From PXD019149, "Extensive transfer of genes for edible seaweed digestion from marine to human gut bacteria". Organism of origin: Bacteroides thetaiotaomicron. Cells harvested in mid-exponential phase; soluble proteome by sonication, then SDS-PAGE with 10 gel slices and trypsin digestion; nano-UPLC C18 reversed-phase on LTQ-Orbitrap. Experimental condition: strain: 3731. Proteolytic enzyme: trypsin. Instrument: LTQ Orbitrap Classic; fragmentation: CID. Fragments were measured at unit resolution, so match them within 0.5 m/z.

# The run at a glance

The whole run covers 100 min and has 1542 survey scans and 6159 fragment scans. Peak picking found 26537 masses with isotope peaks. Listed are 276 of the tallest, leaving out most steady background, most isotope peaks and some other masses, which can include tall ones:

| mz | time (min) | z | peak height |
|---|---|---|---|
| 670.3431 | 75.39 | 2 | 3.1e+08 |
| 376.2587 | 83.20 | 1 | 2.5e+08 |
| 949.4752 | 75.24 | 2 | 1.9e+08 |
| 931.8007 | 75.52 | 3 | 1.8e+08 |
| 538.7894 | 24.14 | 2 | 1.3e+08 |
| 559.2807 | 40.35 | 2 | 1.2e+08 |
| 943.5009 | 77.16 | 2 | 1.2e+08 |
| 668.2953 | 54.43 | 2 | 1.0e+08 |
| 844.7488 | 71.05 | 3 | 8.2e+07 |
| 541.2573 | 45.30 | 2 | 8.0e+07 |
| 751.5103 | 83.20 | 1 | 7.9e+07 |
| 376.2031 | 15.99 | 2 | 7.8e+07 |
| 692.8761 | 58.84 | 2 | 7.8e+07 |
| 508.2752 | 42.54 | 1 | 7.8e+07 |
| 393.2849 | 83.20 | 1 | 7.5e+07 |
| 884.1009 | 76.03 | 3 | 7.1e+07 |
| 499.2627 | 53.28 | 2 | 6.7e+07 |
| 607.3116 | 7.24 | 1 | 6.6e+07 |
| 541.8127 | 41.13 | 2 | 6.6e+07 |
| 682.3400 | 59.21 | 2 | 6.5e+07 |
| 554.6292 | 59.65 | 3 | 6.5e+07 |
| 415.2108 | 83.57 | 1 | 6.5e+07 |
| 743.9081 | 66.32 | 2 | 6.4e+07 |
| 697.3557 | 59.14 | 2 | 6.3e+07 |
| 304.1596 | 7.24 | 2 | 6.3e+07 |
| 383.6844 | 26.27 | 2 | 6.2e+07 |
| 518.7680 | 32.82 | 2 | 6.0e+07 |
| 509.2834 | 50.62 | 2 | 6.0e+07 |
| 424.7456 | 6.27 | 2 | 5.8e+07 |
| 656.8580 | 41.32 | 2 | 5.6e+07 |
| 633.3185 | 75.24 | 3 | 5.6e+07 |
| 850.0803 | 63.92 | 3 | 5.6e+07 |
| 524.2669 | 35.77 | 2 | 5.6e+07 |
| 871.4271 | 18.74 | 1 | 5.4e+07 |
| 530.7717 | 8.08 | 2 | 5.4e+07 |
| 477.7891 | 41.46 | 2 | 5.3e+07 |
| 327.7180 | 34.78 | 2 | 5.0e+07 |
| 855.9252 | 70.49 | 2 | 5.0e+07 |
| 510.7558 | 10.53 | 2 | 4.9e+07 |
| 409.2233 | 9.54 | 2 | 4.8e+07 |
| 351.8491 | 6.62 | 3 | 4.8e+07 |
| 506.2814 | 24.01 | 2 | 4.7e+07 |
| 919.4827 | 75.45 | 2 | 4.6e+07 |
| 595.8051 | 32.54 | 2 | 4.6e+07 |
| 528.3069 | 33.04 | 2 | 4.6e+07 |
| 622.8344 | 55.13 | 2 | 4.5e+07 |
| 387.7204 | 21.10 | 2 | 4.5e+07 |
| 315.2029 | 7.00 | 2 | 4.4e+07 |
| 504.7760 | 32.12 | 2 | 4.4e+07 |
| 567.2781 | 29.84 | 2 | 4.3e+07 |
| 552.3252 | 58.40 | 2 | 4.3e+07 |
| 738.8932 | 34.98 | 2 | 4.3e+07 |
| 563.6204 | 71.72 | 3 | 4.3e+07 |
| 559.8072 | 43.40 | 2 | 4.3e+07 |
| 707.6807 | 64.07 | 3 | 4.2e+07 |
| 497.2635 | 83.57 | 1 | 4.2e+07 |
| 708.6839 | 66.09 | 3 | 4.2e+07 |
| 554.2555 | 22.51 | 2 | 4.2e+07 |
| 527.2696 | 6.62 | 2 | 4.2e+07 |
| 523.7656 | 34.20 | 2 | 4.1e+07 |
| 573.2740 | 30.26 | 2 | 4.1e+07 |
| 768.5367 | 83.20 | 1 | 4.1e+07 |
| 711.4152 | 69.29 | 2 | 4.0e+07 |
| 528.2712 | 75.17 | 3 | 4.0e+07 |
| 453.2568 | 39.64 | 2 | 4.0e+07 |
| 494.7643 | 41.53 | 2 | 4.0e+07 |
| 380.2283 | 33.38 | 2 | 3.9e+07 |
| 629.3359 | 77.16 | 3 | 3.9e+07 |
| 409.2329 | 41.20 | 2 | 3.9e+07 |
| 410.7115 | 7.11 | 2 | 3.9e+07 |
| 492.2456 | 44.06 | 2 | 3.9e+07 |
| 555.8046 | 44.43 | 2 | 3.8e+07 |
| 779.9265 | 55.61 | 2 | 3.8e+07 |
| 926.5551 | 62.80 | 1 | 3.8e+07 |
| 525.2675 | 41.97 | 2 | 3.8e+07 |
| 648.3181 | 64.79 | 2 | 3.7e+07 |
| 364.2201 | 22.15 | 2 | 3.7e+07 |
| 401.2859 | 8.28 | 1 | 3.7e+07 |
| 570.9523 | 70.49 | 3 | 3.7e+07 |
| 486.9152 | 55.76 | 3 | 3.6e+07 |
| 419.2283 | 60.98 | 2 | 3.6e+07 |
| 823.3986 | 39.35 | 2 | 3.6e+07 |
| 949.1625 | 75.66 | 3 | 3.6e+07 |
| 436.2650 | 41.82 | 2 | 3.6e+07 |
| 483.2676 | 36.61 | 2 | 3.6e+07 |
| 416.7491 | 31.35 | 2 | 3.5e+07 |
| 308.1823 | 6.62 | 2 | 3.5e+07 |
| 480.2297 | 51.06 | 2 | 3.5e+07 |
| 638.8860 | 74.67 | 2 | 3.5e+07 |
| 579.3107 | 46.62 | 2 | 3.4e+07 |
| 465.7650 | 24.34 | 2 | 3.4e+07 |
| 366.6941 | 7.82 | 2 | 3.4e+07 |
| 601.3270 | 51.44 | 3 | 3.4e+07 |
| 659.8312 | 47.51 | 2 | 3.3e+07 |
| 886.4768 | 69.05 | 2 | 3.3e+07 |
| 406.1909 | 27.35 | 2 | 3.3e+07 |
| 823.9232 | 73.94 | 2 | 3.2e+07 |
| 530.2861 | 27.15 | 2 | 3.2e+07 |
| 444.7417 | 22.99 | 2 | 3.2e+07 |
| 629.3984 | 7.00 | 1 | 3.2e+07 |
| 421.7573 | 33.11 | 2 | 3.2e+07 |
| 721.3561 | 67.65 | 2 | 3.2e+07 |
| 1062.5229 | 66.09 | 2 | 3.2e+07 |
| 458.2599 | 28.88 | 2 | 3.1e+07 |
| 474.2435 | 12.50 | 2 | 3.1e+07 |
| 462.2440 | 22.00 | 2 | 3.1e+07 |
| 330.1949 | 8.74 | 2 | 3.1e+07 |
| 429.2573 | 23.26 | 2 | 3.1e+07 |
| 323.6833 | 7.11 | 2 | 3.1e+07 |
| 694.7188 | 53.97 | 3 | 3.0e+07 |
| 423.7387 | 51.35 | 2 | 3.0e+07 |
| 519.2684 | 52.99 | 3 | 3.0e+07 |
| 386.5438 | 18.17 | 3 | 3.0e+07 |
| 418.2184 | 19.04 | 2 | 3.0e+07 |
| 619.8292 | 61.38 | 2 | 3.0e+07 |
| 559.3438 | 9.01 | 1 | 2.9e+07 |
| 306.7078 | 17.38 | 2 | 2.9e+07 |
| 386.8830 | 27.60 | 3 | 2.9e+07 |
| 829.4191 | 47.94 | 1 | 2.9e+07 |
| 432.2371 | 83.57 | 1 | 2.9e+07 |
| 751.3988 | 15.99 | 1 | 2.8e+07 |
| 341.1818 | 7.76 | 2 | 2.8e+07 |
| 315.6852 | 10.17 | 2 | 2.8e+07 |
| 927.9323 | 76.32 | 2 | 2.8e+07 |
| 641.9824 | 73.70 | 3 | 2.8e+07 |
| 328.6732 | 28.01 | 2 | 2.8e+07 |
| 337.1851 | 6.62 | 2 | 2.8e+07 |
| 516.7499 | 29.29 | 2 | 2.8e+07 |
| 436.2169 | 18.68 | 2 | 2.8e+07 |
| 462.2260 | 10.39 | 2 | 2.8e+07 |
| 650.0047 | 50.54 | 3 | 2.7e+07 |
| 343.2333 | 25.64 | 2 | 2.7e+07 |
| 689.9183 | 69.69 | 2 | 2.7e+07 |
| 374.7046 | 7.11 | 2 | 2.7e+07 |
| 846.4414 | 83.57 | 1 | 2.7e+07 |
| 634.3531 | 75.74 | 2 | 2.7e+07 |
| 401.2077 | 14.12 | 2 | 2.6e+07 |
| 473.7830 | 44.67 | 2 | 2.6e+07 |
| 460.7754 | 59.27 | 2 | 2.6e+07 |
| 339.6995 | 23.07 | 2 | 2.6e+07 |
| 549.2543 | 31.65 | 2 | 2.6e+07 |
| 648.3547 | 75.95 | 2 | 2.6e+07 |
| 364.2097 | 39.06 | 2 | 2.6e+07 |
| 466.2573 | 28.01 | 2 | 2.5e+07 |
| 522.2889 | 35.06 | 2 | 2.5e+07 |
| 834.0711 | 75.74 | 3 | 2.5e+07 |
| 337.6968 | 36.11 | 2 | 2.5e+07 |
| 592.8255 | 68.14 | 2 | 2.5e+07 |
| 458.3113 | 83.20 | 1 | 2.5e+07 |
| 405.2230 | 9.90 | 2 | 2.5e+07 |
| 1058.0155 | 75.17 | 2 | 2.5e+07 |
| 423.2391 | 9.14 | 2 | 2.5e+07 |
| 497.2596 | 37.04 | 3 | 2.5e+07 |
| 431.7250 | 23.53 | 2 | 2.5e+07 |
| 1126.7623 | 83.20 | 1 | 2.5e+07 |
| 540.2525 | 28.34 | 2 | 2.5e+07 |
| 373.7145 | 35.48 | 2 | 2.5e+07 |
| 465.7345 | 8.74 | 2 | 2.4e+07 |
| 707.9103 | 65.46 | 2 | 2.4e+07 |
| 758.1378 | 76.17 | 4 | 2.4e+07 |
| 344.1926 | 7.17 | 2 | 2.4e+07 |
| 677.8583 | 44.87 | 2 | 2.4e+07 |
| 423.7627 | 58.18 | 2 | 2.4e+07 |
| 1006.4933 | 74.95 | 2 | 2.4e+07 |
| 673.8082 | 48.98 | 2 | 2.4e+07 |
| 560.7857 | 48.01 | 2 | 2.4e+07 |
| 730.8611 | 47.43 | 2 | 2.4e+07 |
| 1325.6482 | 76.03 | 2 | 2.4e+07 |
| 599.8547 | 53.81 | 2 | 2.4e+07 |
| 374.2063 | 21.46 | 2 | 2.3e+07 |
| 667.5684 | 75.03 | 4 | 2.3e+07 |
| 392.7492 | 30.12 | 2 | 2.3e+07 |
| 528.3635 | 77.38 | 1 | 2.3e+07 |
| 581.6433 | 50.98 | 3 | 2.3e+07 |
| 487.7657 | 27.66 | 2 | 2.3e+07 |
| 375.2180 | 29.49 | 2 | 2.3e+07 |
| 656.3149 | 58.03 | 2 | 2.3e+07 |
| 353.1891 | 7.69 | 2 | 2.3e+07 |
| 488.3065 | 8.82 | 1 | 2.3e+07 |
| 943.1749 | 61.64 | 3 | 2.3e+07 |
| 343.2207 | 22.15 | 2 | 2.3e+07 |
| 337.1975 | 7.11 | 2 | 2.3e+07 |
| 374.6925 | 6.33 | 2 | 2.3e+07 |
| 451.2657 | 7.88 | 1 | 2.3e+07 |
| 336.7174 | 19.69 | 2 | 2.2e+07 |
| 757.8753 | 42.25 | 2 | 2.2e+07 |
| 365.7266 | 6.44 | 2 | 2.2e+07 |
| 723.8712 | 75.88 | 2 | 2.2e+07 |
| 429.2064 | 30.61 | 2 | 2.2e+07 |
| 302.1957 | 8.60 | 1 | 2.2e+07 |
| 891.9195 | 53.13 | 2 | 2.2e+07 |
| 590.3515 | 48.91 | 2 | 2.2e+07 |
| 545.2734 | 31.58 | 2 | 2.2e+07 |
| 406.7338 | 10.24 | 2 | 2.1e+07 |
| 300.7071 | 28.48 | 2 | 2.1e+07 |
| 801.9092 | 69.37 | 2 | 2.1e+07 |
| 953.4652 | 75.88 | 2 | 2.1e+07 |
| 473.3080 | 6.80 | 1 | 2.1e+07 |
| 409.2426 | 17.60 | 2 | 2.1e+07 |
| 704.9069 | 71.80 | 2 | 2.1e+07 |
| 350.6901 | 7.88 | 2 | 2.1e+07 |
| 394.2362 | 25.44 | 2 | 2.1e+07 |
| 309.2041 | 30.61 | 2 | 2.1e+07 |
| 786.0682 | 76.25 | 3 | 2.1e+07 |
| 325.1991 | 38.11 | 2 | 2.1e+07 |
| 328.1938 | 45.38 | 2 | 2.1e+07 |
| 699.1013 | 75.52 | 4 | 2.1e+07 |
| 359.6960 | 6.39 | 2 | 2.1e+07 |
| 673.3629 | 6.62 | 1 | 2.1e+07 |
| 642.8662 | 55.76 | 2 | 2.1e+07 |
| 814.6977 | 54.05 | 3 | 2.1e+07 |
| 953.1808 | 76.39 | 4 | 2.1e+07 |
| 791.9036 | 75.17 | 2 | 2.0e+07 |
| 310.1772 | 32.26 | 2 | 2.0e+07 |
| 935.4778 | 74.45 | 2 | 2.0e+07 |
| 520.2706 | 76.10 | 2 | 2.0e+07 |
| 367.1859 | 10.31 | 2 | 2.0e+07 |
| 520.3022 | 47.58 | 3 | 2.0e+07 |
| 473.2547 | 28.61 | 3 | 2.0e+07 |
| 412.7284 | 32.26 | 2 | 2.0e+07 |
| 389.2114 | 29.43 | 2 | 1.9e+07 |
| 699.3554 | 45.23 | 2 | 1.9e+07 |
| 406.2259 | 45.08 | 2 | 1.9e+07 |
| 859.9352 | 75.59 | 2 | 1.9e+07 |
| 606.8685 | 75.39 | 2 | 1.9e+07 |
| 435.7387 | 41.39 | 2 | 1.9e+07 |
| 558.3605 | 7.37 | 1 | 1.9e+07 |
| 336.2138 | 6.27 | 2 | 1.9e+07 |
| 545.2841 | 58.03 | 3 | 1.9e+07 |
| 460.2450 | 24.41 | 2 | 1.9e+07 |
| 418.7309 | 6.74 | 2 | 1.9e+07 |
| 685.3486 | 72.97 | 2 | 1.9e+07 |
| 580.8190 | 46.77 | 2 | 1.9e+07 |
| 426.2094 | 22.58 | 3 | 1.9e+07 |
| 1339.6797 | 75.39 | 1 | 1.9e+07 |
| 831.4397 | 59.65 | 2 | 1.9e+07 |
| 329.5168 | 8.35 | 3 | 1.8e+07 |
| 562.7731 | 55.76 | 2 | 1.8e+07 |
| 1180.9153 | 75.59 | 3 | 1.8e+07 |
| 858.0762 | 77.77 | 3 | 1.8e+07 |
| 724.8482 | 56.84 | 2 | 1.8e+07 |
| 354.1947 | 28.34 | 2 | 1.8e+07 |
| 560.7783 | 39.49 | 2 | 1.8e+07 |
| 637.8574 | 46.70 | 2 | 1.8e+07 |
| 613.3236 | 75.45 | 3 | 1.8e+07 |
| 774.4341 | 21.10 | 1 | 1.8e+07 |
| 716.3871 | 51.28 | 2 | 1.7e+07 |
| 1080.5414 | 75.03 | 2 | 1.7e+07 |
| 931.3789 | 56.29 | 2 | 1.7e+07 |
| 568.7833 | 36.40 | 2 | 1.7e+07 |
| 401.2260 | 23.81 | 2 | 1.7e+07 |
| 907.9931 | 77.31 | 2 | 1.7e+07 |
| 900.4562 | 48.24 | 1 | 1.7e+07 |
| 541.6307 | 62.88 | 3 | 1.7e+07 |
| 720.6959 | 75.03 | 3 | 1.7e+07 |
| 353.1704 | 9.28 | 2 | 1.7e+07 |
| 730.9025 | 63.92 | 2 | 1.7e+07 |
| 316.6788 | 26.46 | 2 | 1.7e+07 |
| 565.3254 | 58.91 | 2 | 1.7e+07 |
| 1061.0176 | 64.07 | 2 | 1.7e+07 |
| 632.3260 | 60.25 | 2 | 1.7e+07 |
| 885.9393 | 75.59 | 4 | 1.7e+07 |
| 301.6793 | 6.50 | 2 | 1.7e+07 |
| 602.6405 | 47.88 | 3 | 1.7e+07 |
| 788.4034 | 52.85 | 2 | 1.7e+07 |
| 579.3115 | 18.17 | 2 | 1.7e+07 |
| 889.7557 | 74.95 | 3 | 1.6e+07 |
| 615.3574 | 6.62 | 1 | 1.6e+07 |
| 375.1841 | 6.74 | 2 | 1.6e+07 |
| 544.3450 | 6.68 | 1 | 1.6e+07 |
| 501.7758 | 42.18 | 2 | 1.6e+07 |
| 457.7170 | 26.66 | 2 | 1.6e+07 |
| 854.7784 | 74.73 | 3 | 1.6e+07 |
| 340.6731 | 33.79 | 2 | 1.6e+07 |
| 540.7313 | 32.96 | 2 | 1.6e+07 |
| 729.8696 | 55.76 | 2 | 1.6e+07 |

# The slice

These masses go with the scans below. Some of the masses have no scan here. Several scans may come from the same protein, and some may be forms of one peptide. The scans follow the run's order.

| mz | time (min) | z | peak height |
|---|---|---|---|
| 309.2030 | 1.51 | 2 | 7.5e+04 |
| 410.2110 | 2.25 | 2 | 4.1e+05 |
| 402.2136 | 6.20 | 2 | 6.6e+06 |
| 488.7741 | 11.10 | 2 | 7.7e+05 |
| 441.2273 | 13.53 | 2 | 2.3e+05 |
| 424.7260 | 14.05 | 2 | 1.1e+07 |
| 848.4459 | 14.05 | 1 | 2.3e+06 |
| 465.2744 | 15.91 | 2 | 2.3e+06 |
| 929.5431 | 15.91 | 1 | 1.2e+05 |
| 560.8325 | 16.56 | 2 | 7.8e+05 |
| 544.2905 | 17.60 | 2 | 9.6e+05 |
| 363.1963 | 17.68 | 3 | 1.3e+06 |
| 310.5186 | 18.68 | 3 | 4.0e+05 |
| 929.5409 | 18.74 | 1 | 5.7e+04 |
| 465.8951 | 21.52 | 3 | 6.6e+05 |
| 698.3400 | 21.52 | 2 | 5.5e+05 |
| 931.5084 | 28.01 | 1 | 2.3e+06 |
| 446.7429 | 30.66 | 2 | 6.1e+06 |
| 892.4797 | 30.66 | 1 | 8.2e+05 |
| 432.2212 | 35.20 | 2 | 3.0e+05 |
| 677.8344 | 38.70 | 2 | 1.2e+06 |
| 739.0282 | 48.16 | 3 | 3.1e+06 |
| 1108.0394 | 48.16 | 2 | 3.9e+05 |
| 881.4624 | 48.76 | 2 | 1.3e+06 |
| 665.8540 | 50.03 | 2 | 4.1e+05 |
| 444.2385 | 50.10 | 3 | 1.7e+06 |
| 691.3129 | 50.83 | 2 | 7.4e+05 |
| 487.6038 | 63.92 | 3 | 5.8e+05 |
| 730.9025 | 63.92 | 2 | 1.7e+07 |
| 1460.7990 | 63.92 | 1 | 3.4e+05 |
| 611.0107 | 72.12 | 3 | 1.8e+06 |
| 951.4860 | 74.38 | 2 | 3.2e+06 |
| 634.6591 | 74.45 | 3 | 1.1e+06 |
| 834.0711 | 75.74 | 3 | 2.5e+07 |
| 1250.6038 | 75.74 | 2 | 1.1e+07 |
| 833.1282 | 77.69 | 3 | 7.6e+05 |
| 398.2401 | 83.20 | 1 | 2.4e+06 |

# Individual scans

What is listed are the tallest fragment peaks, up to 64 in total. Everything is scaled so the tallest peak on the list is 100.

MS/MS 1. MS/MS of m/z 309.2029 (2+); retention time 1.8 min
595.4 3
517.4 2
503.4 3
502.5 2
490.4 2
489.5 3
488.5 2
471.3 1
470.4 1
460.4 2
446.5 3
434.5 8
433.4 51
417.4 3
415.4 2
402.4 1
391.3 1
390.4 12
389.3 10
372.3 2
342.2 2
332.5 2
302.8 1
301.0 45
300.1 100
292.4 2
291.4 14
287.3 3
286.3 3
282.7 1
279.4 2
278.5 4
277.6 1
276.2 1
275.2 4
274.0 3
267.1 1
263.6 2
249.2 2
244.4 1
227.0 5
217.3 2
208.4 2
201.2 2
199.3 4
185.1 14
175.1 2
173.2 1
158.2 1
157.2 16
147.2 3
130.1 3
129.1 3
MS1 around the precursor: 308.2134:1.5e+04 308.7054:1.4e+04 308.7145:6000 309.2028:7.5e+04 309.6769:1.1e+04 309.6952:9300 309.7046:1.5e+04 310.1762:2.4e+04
Call: no reliable match

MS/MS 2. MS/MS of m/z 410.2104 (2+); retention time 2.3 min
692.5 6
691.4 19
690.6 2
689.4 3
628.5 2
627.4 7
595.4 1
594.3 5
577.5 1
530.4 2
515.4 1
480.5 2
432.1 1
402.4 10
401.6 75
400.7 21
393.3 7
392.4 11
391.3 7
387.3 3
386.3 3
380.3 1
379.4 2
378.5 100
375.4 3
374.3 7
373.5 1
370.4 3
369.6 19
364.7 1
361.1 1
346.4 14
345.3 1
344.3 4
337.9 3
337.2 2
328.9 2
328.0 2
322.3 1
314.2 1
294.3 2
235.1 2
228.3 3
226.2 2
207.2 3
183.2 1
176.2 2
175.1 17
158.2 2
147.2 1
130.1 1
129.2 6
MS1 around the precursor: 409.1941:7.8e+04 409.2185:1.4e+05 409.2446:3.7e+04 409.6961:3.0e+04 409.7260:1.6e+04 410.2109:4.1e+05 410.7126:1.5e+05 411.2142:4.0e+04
Call: KPNSAM(ox)R
Conf.: 99%
Could also be: none
Peak annotations: 175.1 y(1); 594.3 y(5); 691.4 y(6); 346.4 y(6)++; 226.2 b(2); 158.2 y(1)-NH3; 627.4 b(6)-H2O; 401.6 parent-H2O++; 595.4 y(5) M+1; 628.5 b(6)-H2O M+1; 692.5 y(6) M+1

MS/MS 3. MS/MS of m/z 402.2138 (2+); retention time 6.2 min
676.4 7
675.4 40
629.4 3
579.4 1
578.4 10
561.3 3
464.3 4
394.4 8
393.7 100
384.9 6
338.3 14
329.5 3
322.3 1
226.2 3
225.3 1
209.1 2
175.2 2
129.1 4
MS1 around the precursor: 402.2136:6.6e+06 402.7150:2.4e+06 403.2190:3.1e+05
Compared with scan 2, this peptide measures about 15.99 Da lighter. Shared peaks include scan 2's b(2) and y(1). Shifted by that mass, divided by the ion's charge: that scan's y(5) to 578.4, y(6) to 675.4, y(6)++ to 338.3.
Call: KPNSAMR
Conf.: 99%
Could also be: none
Peak annotations: 175.2 y(1); 464.3 y(4); 578.4 y(5); 675.4 y(6); 338.3 y(6)++; 226.2 b(2); 629.4 b(6); 561.3 y(5)-NH3; 209.1 b(2)-NH3; 322.3 b(3)-H2O; 393.7 parent-H2O++; 579.4 y(5) M+1; 676.4 y(6) M+1

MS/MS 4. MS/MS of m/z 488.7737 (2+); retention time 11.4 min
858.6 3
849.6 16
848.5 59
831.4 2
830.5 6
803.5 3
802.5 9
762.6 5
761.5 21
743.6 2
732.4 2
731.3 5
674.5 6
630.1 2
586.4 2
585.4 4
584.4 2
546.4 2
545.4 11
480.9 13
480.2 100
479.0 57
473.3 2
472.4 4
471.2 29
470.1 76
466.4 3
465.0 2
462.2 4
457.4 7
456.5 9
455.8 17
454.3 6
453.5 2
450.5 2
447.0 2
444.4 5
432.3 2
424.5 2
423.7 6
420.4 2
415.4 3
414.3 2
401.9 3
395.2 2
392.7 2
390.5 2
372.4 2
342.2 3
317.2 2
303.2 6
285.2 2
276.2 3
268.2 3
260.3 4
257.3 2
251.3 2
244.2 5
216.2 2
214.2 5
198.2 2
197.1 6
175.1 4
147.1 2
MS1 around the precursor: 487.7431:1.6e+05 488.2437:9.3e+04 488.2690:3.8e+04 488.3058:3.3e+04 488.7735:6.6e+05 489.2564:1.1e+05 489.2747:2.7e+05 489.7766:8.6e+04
Call: KSSEGTLVR
Conf.: 99%
Could also be: none
Peak annotations: 175.1 y(1); 545.4 y(5); 674.5 y(6); 761.5 y(7); 848.5 y(8); 216.2 b(2); 303.2 b(3); 432.3 b(4); 802.5 b(8); 743.6 y(7)-H2O; 830.5 y(8)-H2O; 285.2 b(3)-H2O; 414.3 b(4)-H2O; 480.2 parent-H2O++; 546.4 y(5) M+1; 762.6 y(7) M+1; 803.5 b(8) M+1; 849.6 y(8) M+1

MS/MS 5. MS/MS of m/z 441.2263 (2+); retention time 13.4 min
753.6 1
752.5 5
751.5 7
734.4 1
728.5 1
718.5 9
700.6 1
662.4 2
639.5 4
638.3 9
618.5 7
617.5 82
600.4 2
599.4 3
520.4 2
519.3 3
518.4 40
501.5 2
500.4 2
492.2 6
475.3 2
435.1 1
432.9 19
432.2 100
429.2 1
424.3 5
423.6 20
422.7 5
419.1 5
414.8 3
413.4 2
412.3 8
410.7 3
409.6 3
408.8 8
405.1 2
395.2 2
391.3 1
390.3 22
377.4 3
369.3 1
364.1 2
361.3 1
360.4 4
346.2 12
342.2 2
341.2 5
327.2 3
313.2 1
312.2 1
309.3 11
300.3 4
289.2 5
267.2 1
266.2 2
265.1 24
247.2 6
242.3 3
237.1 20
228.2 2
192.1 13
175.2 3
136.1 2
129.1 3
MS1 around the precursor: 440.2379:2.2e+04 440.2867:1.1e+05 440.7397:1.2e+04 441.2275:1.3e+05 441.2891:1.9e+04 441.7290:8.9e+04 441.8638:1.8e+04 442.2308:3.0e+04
Call: YTVQTNR
Conf.: 99%
Could also be: none
Peak annotations: 175.2 y(1); 289.2 y(2); 390.3 y(3); 518.4 y(4); 617.5 y(5); 309.3 y(5)++; 718.5 y(6); 265.1 b(2); 492.2 b(4); 599.4 y(5)-H2O; 247.2 b(2)-H2O; 346.2 b(3)-H2O; 237.1 a(2); 432.2 parent-H2O++; 391.3 y(3) M+1; 519.3 y(4) M+1; 618.5 y(5) M+1

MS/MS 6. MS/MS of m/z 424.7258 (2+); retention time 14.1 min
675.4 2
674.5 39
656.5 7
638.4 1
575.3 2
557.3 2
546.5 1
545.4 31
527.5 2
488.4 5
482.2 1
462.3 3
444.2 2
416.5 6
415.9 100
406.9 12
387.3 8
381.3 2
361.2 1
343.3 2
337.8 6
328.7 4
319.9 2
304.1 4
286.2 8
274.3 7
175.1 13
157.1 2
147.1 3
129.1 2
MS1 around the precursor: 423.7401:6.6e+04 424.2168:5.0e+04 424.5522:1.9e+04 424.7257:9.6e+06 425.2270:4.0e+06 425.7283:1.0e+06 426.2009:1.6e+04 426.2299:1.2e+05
Relative to scan 4, the neutral mass is about 128.10 Da lighter. The peaks in common include scan 4's y(5) and y(6). Moved by the same mass: that scan's b(4) to 304.1 (b(3) here).
Call: SSEGTLVR
Conf.: 99%
Could also be: none
Peak annotations: 274.3 y(2); 387.3 y(3); 488.4 y(4); 545.4 y(5); 674.5 y(6); 337.8 y(6)++; 381.3 y(7)++; 304.1 b(3); 361.2 b(4); 462.3 b(5); 575.3 b(6); 157.1 b(2)-H2O; 286.2 b(3)-H2O; 444.2 b(5)-H2O; 557.3 b(6)-H2O; 147.1 a(2); 175.1 b(2) or y(1); 415.9 parent-H2O++; 546.5 y(5) M+1; 675.4 y(6) M+1

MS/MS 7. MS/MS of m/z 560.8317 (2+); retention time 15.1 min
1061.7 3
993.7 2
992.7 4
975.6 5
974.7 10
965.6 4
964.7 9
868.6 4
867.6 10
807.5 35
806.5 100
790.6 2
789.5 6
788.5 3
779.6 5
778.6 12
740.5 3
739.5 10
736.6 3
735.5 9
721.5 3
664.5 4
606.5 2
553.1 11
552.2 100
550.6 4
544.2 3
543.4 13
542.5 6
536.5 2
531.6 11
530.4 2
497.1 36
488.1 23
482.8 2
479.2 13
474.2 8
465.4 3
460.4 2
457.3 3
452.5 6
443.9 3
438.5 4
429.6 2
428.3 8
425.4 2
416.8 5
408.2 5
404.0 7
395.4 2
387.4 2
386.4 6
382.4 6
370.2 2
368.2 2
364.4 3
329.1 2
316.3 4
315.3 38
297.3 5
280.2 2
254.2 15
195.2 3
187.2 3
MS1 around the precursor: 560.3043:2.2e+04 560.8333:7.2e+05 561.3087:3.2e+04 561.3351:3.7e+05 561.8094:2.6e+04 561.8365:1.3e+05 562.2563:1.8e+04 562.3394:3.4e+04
Call: RPKPGQAAPAK
Conf.: 99%
Could also be: none
Peak annotations: 315.3 y(3); 386.4 y(4); 457.3 y(5); 739.5 y(8); 867.6 y(9); 964.7 y(10); 254.2 b(2); 382.4 b(3); 536.5 b(5); 664.5 b(6); 735.5 b(7); 806.5 b(8); 974.7 b(10); 488.1 b(10)++; 297.3 y(3)-H2O; 721.5 y(8)-H2O; 364.4 b(3)-H2O; 788.5 b(8)-H2O; 789.5 b(8)-NH3; 778.6 a(8); 552.2 parent-H2O++; 736.6 b(7) M+1; 740.5 y(8) M+1; 790.6 b(8)-NH3 M+1; 807.5 b(8) M+1; 868.6 y(9) M+1; 965.6 y(10) M+1; 975.6 b(10) M+1

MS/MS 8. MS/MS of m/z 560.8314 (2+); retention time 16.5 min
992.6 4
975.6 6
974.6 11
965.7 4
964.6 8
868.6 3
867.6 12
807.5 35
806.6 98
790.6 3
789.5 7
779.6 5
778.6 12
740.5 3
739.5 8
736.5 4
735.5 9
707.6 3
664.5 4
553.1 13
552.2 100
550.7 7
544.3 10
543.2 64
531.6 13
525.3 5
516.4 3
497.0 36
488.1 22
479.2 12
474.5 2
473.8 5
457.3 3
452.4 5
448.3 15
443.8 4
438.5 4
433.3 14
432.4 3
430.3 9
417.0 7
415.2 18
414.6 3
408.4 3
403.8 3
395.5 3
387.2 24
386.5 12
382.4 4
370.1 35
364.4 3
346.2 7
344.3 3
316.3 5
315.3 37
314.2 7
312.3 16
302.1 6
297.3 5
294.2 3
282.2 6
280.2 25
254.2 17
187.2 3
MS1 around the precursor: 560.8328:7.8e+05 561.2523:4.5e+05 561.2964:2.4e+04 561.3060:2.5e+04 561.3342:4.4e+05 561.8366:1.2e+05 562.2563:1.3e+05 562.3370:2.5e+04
Same precursor as scan 7. Recurring here: scan 7's b(8), b(10), b(10)++, y(3), y(5), y(8), y(9) and y(10).
Call: RPKPGQAAPAK
Conf.: 99%
Could also be: none
Peak annotations: 315.3 y(3); 457.3 y(5); 739.5 y(8); 370.1 y(8)++; 867.6 y(9); 964.6 y(10); 254.2 b(2); 382.4 b(3); 479.2 b(4); 664.5 b(6); 735.5 b(7); 806.6 b(8); 974.6 b(10); 488.1 b(10)++; 297.3 y(3)-H2O; 364.4 b(3)-H2O; 789.5 b(8)-NH3; 707.6 a(7); 778.6 a(8); 552.2 parent-H2O++; 736.5 b(7) M+1; 740.5 y(8) M+1; 790.6 b(8)-NH3 M+1; 807.5 b(8) M+1; 868.6 y(9) M+1; 965.7 y(10) M+1; 975.6 b(10) M+1

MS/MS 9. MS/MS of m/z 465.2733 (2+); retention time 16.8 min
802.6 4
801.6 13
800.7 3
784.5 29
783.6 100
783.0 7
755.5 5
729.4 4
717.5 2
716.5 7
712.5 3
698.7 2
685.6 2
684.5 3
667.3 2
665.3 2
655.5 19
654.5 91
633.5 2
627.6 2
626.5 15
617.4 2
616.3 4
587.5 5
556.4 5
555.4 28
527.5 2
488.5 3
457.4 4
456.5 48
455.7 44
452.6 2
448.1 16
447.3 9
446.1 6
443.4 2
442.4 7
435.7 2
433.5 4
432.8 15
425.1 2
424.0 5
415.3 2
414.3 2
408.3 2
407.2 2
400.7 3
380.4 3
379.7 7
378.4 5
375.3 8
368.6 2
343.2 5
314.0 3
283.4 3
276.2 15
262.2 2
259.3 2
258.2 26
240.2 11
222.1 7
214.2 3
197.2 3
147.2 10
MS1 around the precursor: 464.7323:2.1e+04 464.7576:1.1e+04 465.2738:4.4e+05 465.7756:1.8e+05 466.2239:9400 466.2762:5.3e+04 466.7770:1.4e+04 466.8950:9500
Call: GREVLVEK
Conf.: 99%
Could also be: none
Peak annotations: 147.2 y(1); 276.2 y(2); 375.3 y(3); 587.5 y(5); 716.5 y(6); 214.2 b(2); 343.2 b(3); 442.4 b(4); 555.4 b(5); 654.5 b(6); 783.6 b(7); 258.2 y(2)-H2O; 197.2 b(2)-NH3; 626.5 a(6); 755.5 a(7); 456.5 parent-H2O++; 443.4 b(4) M+1; 556.4 b(5) M+1; 655.5 b(6) M+1; 717.5 y(6) M+1; 784.5 b(7) M+1

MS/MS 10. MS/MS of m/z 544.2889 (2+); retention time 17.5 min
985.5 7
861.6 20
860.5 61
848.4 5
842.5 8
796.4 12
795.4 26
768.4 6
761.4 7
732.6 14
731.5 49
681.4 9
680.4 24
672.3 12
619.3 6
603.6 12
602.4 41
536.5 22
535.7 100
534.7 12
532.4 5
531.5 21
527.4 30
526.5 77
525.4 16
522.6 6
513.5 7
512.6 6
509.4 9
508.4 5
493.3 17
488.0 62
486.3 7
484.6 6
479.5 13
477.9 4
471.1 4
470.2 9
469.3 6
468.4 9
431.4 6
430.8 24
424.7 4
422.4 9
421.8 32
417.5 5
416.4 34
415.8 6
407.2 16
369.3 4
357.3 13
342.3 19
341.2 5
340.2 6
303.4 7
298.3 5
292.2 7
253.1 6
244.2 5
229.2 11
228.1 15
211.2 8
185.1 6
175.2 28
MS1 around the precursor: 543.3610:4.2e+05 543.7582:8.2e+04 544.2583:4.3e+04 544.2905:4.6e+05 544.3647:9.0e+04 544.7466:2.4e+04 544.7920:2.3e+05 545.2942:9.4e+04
Call: LNEEADIKR
Conf.: 99%
Could also be: none
Peak annotations: 175.2 y(1); 303.4 y(2); 416.4 y(3); 531.5 y(4); 602.4 y(5); 731.5 y(6); 860.5 y(7); 430.8 y(7)++; 488.0 y(8)++; 357.3 b(3); 486.3 b(4); 672.3 b(6); 513.5 y(4)-H2O; 842.5 y(7)-H2O; 421.8 y(7)-H2O++; 211.2 b(2)-NH3; 340.2 b(3)-NH3; 468.4 b(4)-H2O; 768.4 b(7)-NH3; 535.7 parent-H2O++; 417.5 y(3) M+1; 532.4 y(4) M+1; 603.6 y(5) M+1; 732.6 y(6) M+1; 861.6 y(7) M+1

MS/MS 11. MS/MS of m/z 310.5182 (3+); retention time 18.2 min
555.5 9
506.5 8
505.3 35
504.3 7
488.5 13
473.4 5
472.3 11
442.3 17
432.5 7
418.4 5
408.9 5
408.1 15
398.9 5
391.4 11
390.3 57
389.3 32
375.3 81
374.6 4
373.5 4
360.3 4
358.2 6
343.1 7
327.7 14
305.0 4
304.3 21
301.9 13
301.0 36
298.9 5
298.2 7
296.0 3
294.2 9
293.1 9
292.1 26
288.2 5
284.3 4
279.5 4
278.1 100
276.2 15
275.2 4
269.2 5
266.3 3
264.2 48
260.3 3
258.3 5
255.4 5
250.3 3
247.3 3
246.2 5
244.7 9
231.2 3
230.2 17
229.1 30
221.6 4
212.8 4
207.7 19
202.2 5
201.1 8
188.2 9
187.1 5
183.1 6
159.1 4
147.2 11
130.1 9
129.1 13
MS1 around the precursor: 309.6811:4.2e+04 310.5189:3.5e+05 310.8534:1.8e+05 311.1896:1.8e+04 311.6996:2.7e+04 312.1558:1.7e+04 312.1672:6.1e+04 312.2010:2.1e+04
The same neutral mass as scan 9, in a different charge state. Recurring here: that scan's b(4), b(5), y(1), y(2) and y(3).
Call: GREVLVEK
Conf.: 99%
Could also be: none
Peak annotations: 147.2 y(1); 276.2 y(2); 375.3 y(3); 188.2 y(3)++; 488.5 y(4); 244.7 y(4)++; 294.2 y(5)++; 442.3 b(4); 555.5 b(5); 278.1 b(5)++; 327.7 b(6)++; 258.3 y(2)-H2O

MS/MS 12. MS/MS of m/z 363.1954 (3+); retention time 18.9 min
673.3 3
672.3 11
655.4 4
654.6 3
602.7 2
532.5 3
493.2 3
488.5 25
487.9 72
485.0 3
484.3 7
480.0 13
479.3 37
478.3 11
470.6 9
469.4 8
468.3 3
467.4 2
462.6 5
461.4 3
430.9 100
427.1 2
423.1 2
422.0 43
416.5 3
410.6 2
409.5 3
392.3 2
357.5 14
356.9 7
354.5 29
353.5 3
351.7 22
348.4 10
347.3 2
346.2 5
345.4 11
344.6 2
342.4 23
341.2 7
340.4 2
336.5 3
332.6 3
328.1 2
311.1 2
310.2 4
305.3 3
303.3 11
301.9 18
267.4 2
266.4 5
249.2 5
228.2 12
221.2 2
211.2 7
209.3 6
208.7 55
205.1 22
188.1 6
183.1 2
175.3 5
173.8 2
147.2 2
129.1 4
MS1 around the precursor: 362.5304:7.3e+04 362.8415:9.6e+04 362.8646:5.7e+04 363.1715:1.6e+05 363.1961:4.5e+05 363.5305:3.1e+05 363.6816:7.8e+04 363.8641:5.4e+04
Same neutral mass as scan 10, in a different charge state. Recurring here: that scan's b(6), y(1), y(2), y(7)++ and y(8)++.
Call: LNEEADIKR
Conf.: 99%
Could also be: none
Peak annotations: 175.3 y(1); 303.3 y(2); 208.7 y(3)++; 266.4 y(4)++; 301.9 y(5)++; 430.9 y(7)++; 487.9 y(8)++; 228.2 b(2); 672.3 b(6); 422.0 y(7)-H2O++; 673.3 b(6) M+1

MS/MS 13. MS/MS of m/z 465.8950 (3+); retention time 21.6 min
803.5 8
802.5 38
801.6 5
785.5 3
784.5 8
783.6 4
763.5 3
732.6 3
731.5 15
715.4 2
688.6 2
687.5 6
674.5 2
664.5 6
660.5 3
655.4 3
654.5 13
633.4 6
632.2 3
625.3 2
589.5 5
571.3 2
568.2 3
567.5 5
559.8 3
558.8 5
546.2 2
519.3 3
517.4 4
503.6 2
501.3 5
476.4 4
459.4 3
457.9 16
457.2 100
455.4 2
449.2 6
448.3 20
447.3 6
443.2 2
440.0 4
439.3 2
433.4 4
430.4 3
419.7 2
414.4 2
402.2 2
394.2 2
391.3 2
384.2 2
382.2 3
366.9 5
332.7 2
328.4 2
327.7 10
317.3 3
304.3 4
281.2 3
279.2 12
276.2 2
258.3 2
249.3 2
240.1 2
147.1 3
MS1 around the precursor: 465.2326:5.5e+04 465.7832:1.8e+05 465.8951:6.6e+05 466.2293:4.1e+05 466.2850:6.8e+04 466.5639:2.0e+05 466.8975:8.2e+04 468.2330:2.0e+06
Call: KGDTVYVNAGEDK
Conf.: 99%
Could also be: none
Peak annotations: 147.1 y(1); 448.3 y(4); 519.3 y(5); 633.4 y(6); 317.3 y(6)++; 366.9 y(7)++; 664.5 b(6); 763.5 b(7); 449.2 y(4) M+1

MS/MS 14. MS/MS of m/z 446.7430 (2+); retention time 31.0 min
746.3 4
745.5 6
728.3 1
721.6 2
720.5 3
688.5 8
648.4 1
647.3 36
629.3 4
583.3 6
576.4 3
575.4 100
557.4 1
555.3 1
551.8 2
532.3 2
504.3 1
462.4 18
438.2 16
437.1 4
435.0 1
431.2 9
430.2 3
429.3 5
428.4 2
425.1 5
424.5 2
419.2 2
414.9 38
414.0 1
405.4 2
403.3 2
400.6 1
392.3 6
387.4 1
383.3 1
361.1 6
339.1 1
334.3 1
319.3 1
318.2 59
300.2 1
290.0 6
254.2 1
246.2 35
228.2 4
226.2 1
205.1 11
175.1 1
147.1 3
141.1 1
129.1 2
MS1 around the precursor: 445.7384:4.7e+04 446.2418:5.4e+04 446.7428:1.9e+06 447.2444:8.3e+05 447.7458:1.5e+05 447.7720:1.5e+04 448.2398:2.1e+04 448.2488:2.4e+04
Call: M(ox)GIITDVK
Conf.: 99%
Could also be: none
Peak annotations: 147.1 y(1); 246.2 y(2); 361.1 y(3); 462.4 y(4); 575.4 y(5); 688.5 y(6); 745.5 y(7); 205.1 b(2); 318.2 b(3); 431.2 b(4); 647.3 b(6); 228.2 y(2)-H2O; 629.3 b(6)-H2O; 290.0 a(3); 576.4 y(5) M+1; 648.4 b(6) M+1

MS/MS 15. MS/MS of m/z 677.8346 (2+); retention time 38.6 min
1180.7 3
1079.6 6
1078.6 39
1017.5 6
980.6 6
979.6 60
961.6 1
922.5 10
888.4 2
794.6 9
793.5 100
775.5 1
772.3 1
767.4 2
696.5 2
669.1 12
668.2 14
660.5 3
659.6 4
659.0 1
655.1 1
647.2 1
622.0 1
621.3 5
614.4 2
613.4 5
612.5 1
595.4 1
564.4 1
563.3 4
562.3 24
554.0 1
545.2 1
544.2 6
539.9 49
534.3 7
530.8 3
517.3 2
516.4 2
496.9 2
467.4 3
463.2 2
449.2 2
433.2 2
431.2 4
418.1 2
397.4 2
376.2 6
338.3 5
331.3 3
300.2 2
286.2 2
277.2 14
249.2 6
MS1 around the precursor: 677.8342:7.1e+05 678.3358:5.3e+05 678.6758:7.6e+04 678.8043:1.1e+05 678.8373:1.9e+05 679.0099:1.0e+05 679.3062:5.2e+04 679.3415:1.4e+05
Call: IYVGEPTQEYR
Conf.: 99%
Could also be: none
Peak annotations: 338.3 y(2); 467.4 y(3); 793.5 y(6); 922.5 y(7); 979.6 y(8); 1078.6 y(9); 539.9 y(9)++; 621.3 y(10)++; 277.2 b(2); 376.2 b(3); 562.3 b(5); 888.4 b(8); 1017.5 b(9); 1180.7 b(10); 449.2 y(3)-H2O; 530.8 y(9)-H2O++; 544.2 b(5)-H2O; 249.2 a(2); 534.3 a(5); 545.2 b(5)-H2O M+1; 563.3 b(5) M+1; 794.6 y(6) M+1; 980.6 y(8) M+1; 1079.6 y(9) M+1

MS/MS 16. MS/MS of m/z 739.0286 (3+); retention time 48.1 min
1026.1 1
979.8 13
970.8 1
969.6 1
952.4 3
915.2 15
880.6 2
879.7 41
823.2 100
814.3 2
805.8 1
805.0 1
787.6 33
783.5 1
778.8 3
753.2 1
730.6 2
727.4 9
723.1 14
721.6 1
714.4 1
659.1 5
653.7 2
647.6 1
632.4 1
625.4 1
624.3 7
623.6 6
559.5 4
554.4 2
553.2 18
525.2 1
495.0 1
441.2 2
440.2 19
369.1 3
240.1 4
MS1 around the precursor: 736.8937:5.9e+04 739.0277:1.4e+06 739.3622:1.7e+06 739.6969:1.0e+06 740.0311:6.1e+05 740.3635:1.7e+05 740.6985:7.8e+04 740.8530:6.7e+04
Call: EQEALAEQAQEDKLENEIK
Conf.: 99%
Could also be: none
Peak annotations: 559.5 y(9)++; 623.6 y(10)++; 659.1 y(11)++; 723.1 y(12)++; 787.6 y(13)++; 823.2 y(14)++; 879.7 y(15)++; 915.2 y(16)++; 979.8 y(17)++; 653.7 y(17)+++; 240.1 b(2)-H2O; 369.1 b(3)-H2O; 440.2 b(4)-H2O; 553.2 b(5)-H2O; 624.3 b(6)-H2O; 952.4 b(9)-H2O; 727.4 y(6)-H2O or b(13)-NH3++; 441.2 b(4)-H2O M+1; 554.4 b(5)-H2O M+1; 625.4 b(6)-H2O M+1

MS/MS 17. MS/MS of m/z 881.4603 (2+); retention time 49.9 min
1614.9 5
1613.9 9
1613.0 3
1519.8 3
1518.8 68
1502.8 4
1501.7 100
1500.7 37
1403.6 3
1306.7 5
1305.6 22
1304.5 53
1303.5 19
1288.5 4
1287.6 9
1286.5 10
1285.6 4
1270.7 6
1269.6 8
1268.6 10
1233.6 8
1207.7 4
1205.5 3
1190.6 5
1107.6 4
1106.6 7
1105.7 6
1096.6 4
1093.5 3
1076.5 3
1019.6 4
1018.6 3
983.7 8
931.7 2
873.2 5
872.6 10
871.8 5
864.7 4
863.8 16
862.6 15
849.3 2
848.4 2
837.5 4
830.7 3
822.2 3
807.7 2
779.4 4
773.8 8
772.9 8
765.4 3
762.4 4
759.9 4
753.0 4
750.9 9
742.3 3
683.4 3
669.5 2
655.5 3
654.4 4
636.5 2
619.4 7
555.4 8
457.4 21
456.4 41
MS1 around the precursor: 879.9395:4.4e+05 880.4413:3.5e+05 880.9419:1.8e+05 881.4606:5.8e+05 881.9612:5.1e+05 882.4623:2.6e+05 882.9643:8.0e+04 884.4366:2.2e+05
Call: QEASIHISNLNPVDPK
Conf.: 99%
Could also be: none
Peak annotations: 555.4 y(5); 669.5 y(6); 983.7 y(9); 1096.6 y(10); 1233.6 y(11); 753.0 y(14)++; 779.4 b(7); 1093.5 b(10); 1207.7 b(11); 1304.5 b(12); 1403.6 b(13); 1518.8 b(14); 765.4 y(7)-NH3; 762.4 b(7)-NH3; 848.4 b(8)-H2O; 849.3 b(8)-NH3; 1076.5 b(10)-NH3; 1190.6 b(11)-NH3; 1286.5 b(12)-H2O; 1500.7 b(14)-H2O; 1501.7 b(14)-NH3; 750.9 b(14)-H2O++; 872.6 parent-H2O++; 1287.6 b(12)-H2O M+1; 1305.6 b(12) M+1; 1502.8 b(14)-NH3 M+1; 1519.8 b(14) M+1

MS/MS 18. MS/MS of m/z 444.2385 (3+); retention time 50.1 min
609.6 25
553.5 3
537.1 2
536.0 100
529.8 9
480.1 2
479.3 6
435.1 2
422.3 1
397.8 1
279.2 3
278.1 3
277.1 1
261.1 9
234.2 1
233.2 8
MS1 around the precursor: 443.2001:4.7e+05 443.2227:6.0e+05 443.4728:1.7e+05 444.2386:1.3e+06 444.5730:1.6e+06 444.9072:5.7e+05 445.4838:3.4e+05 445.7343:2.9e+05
Call: IFLYKEDFQK
Conf.: 99%
Could also be: none
Peak annotations: 479.3 y(7)++; 536.0 y(8)++; 609.6 y(9)++; 261.1 b(2); 233.2 a(2)

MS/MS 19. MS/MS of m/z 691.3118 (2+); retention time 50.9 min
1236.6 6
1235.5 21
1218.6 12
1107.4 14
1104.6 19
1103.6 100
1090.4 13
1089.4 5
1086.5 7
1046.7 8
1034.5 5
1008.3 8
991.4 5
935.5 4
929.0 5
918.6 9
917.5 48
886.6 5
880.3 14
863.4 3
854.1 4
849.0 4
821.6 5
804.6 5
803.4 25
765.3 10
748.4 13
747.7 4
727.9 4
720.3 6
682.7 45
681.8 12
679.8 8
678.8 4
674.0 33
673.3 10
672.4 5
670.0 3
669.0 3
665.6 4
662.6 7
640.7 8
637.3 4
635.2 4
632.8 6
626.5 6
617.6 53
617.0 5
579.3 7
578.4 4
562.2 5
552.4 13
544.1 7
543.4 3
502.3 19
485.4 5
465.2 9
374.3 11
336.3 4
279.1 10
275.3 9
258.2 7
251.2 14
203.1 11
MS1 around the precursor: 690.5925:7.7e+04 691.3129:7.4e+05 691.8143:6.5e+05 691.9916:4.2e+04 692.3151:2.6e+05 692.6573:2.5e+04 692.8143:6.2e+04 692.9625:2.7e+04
Call: FMGENWDQVQK
Conf.: 99%
Could also be: none
Peak annotations: 275.3 y(2); 374.3 y(3); 502.3 y(4); 803.4 y(6); 917.5 y(7); 1046.7 y(8); 1103.6 y(9); 552.4 y(9)++; 617.6 y(10)++; 279.1 b(2); 336.3 b(3); 465.2 b(4); 579.3 b(5); 765.3 b(6); 880.3 b(7); 1008.3 b(8); 1107.4 b(9); 1235.5 b(10); 258.2 y(2)-NH3; 485.4 y(4)-NH3; 1086.5 y(9)-NH3; 562.2 b(5)-NH3; 748.4 b(6)-NH3; 863.4 b(7)-NH3; 991.4 b(8)-NH3; 1089.4 b(9)-H2O; 1090.4 b(9)-NH3; 1218.6 b(10)-NH3; 251.2 a(2); 682.7 parent-H2O++; 804.6 y(6) M+1; 918.6 y(7) M+1; 1104.6 y(9) M+1; 1236.6 b(10) M+1

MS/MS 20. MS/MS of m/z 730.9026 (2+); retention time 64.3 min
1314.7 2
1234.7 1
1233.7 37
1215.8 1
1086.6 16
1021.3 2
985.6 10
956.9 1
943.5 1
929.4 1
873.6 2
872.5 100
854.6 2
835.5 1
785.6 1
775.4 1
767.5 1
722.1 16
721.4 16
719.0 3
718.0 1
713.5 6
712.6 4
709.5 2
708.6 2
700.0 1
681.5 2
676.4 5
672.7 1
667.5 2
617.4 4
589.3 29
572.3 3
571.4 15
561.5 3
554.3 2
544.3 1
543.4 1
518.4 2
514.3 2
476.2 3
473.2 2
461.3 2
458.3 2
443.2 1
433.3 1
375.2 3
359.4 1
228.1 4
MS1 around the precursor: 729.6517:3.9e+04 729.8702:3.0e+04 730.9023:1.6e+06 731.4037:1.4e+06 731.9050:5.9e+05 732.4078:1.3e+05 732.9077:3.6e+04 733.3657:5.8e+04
Call: VQFTLPVGTELEK
Conf.: 99%
Could also be: none
Peak annotations: 676.4 y(6); 872.5 y(8); 985.6 y(9); 1086.6 y(10); 1233.7 y(11); 617.4 y(11)++; 228.1 b(2); 375.2 b(3); 476.2 b(4); 589.3 b(5); 943.5 b(9); 1314.7 b(12); 571.4 b(5)-H2O; 561.5 a(5); 722.1 parent-H2O++; 873.6 y(8) M+1; 1234.7 y(11) M+1

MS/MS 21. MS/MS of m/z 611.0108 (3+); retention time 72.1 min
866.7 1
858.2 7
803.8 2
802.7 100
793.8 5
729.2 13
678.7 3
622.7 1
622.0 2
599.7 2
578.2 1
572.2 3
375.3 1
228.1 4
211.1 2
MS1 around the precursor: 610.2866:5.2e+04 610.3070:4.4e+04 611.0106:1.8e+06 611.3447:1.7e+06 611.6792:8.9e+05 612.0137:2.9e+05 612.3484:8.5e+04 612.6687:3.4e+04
Call: VQFTLPVGTELEKLEK
Conf.: 90%
Could also be: none
Peak annotations: 678.7 y(12)++; 729.2 y(13)++; 802.7 y(14)++; 228.1 b(2)

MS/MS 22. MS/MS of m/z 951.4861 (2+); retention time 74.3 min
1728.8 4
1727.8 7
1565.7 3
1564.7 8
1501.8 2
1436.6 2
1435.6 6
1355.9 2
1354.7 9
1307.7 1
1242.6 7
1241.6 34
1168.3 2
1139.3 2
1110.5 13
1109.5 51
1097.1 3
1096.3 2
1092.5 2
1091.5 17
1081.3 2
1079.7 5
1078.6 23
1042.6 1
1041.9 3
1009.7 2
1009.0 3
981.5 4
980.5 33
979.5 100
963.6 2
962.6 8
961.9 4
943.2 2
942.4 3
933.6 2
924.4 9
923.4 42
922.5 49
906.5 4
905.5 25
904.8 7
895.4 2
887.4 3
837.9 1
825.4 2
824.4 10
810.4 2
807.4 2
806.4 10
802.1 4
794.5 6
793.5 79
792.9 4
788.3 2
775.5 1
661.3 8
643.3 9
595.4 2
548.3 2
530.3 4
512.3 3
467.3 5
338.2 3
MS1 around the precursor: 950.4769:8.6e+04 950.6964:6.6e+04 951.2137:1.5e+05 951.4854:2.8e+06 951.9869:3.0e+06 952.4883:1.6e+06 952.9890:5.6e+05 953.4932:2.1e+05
Against scan 15, this peptide measures about 547.30 Da heavier. The peaks in common include scan 15's y(2), y(3), y(6), y(7), y(8) and y(9). Shifted by that mass: scan 15's b(2) to 824.4 (b(7) here), b(5) to 1109.5 (b(10) here), b(8) to 1435.6 (b(13) here), b(9) to 1564.7 (b(14) here), b(10) to 1727.8 (b(15) here).
Call: SLVTFIYVGEPTQEYR
Conf.: 99%
Could also be: none
Peak annotations: 338.2 y(2); 467.3 y(3); 595.4 y(4); 793.5 y(6); 922.5 y(7); 979.5 y(8); 1078.6 y(9); 1241.6 y(10); 1354.7 y(11); 1501.8 y(12); 802.1 y(13)++; 548.3 b(5); 661.3 b(6); 824.4 b(7); 1109.5 b(10); 1307.7 b(12); 1435.6 b(13); 1564.7 b(14); 1727.8 b(15); 792.9 y(13)-H2O++; 530.3 b(5)-H2O; 643.3 b(6)-H2O; 806.4 b(7)-H2O; 905.5 b(8)-H2O; 962.6 b(9)-H2O; 1091.5 b(10)-H2O; 942.4 parent-H2O++; 794.5 y(6) M+1; 807.4 b(7)-H2O M+1; 825.4 b(7) M+1; 906.5 b(8)-H2O M+1; 963.6 b(9)-H2O M+1; 1079.7 y(9) M+1; 1092.5 b(10)-H2O M+1; 1110.5 b(10) M+1; 1242.6 y(10) M+1; 1436.6 b(13) M+1; 1565.7 b(14) M+1; 1728.8 b(15) M+1

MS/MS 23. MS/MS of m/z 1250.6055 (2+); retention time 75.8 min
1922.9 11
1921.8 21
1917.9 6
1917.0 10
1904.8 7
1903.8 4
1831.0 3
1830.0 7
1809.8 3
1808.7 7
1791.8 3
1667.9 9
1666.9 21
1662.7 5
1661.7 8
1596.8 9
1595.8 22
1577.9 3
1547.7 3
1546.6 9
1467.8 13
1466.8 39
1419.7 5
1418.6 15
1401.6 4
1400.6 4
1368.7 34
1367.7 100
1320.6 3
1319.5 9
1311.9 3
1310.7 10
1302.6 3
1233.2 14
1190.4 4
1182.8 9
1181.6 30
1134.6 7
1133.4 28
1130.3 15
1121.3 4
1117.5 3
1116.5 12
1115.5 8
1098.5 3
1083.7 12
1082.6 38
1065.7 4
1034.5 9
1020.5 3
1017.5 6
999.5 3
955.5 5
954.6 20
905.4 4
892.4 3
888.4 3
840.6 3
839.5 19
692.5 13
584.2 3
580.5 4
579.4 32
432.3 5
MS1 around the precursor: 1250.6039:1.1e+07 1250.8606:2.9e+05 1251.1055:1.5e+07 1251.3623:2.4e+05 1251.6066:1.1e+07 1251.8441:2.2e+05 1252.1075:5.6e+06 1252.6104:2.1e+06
Call: IQLNDSYAEVGEVQDFIFQER
Conf.: 99%
Could also be: none
Peak annotations: 432.3 y(3); 579.4 y(4); 692.5 y(5); 839.5 y(6); 954.6 y(7); 1082.6 y(8); 1181.6 y(9); 1310.7 y(10); 1367.7 y(11); 1466.8 y(12); 1595.8 y(13); 1666.9 y(14); 1830.0 y(15); 1917.0 y(16); 1130.3 y(19)++; 584.2 b(5); 905.4 b(8); 1034.5 b(9); 1418.6 b(13); 1921.8 b(17); 1577.9 y(13)-H2O; 888.4 b(8)-NH3; 1017.5 b(9)-NH3; 1115.5 b(10)-H2O; 1116.5 b(10)-NH3; 1302.6 b(12)-NH3; 1400.6 b(13)-H2O; 1791.8 b(16)-NH3; 1903.8 b(17)-H2O; 1904.8 b(17)-NH3; 580.5 y(4) M+1; 840.6 y(6) M+1; 955.5 y(7) M+1; 1083.7 y(8) M+1; 1117.5 b(10)-NH3 M+1; 1182.8 y(9) M+1; 1311.9 y(10) M+1; 1368.7 y(11) M+1; 1419.7 b(13) M+1; 1467.8 y(12) M+1; 1596.8 y(13) M+1; 1667.9 y(14) M+1; 1831.0 y(15) M+1; 1917.9 y(16) M+1; 1922.9 b(17) M+1

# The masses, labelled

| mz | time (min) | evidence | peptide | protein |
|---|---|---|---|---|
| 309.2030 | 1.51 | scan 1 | unassigned | - |
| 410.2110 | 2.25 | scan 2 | KPNSAM(ox)R | rpsL |
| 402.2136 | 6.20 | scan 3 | KPNSAMR | rpsL |
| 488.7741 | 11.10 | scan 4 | KSSEGTLVR | rplX |
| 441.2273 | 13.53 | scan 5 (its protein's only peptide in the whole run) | YTVQTNR | Transmembrane protein (A0A679HG46) (rests on one peptide) |
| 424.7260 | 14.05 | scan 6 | SSEGTLVR | rplX |
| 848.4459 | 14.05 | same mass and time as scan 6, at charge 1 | SSEGTLVR | rplX |
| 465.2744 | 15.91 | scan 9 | GREVLVEK | rpsL |
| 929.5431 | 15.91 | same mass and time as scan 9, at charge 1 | GREVLVEK | rpsL |
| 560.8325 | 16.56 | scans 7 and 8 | RPKPGQAAPAK | rpsL |
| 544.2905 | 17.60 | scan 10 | LNEEADIKR | PUR family DNA/RNA-binding protein (A0AB38U7G6) |
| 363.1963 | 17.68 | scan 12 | LNEEADIKR | PUR family DNA/RNA-binding protein (A0AB38U7G6) |
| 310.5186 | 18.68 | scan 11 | GREVLVEK | rpsL |
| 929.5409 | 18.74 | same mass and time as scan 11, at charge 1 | GREVLVEK | rpsL |
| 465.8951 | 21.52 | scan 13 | KGDTVYVNAGEDK | rplX |
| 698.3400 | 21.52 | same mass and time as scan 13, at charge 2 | KGDTVYVNAGEDK | rplX |
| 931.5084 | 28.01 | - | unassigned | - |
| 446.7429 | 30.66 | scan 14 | M(ox)GIITDVK | Biopolymer transport protein (A0A0P0FK63) |
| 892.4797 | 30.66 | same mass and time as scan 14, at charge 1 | M(ox)GIITDVK | Biopolymer transport protein (A0A0P0FK63) |
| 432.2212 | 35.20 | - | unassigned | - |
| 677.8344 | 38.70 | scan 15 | IYVGEPTQEYR | Biopolymer transport protein (A0A0P0FK63) |
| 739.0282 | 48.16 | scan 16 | EQEALAEQAQEDKLENEIK | PUR family DNA/RNA-binding protein (A0AB38U7G6) |
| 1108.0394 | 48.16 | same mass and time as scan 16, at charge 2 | EQEALAEQAQEDKLENEIK | PUR family DNA/RNA-binding protein (A0AB38U7G6) |
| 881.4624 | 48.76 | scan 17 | QEASIHISNLNPVDPK | rplX |
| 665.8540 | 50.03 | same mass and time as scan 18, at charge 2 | IFLYKEDFQK | PUR family DNA/RNA-binding protein (A0AB38U7G6) |
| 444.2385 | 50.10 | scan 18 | IFLYKEDFQK | PUR family DNA/RNA-binding protein (A0AB38U7G6) |
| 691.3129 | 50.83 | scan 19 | FMGENWDQVQK | dnaK |
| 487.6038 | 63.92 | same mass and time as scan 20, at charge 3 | VQFTLPVGTELEK | Biopolymer transport protein (A0A0P0FK63) |
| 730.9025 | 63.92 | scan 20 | VQFTLPVGTELEK | Biopolymer transport protein (A0A0P0FK63) |
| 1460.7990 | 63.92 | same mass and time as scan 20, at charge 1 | VQFTLPVGTELEK | Biopolymer transport protein (A0A0P0FK63) |
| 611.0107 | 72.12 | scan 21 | VQFTLPVGTELEKLEK | Biopolymer transport protein (A0A0P0FK63) |
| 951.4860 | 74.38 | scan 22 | SLVTFIYVGEPTQEYR | Biopolymer transport protein (A0A0P0FK63) |
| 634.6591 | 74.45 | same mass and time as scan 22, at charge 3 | SLVTFIYVGEPTQEYR | Biopolymer transport protein (A0A0P0FK63) |
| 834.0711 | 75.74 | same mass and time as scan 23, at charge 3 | IQLNDSYAEVGEVQDFIFQER | Biopolymer transport protein (A0A0P0FK63) |
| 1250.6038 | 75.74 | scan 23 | IQLNDSYAEVGEVQDFIFQER | Biopolymer transport protein (A0A0P0FK63) |
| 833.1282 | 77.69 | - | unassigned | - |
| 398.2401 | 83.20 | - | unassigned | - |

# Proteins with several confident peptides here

- Scans 2, 3, 7, 8, 9 and 11: 3 peptides of Small ribosomal subunit protein uS12 (rpsL, Q8A472). These scans cover residues 11-18, 44-50 and 121-131 of its 133 residues.
- Scans 4, 6, 13 and 17: 4 peptides of Large ribosomal subunit protein uL24 (rplX, Q8A487). These scans cover residues 8-20, 62-77 and 88-96 of its 105 residues.
- Scans 10, 12, 16 and 18: 3 peptides of PUR family DNA/RNA-binding protein (KQP74_12720, A0AB38U7G6). These scans cover residues 69-78 and 102-129 of its 134 residues.
- Scans 14, 15, 20, 21, 22 and 23: 6 peptides of Biopolymer transport protein (BatF92_33540, A0A0P0FK63). These scans cover residues 44-59, 61-76, 85-105 and 128-135 of its 156 residues.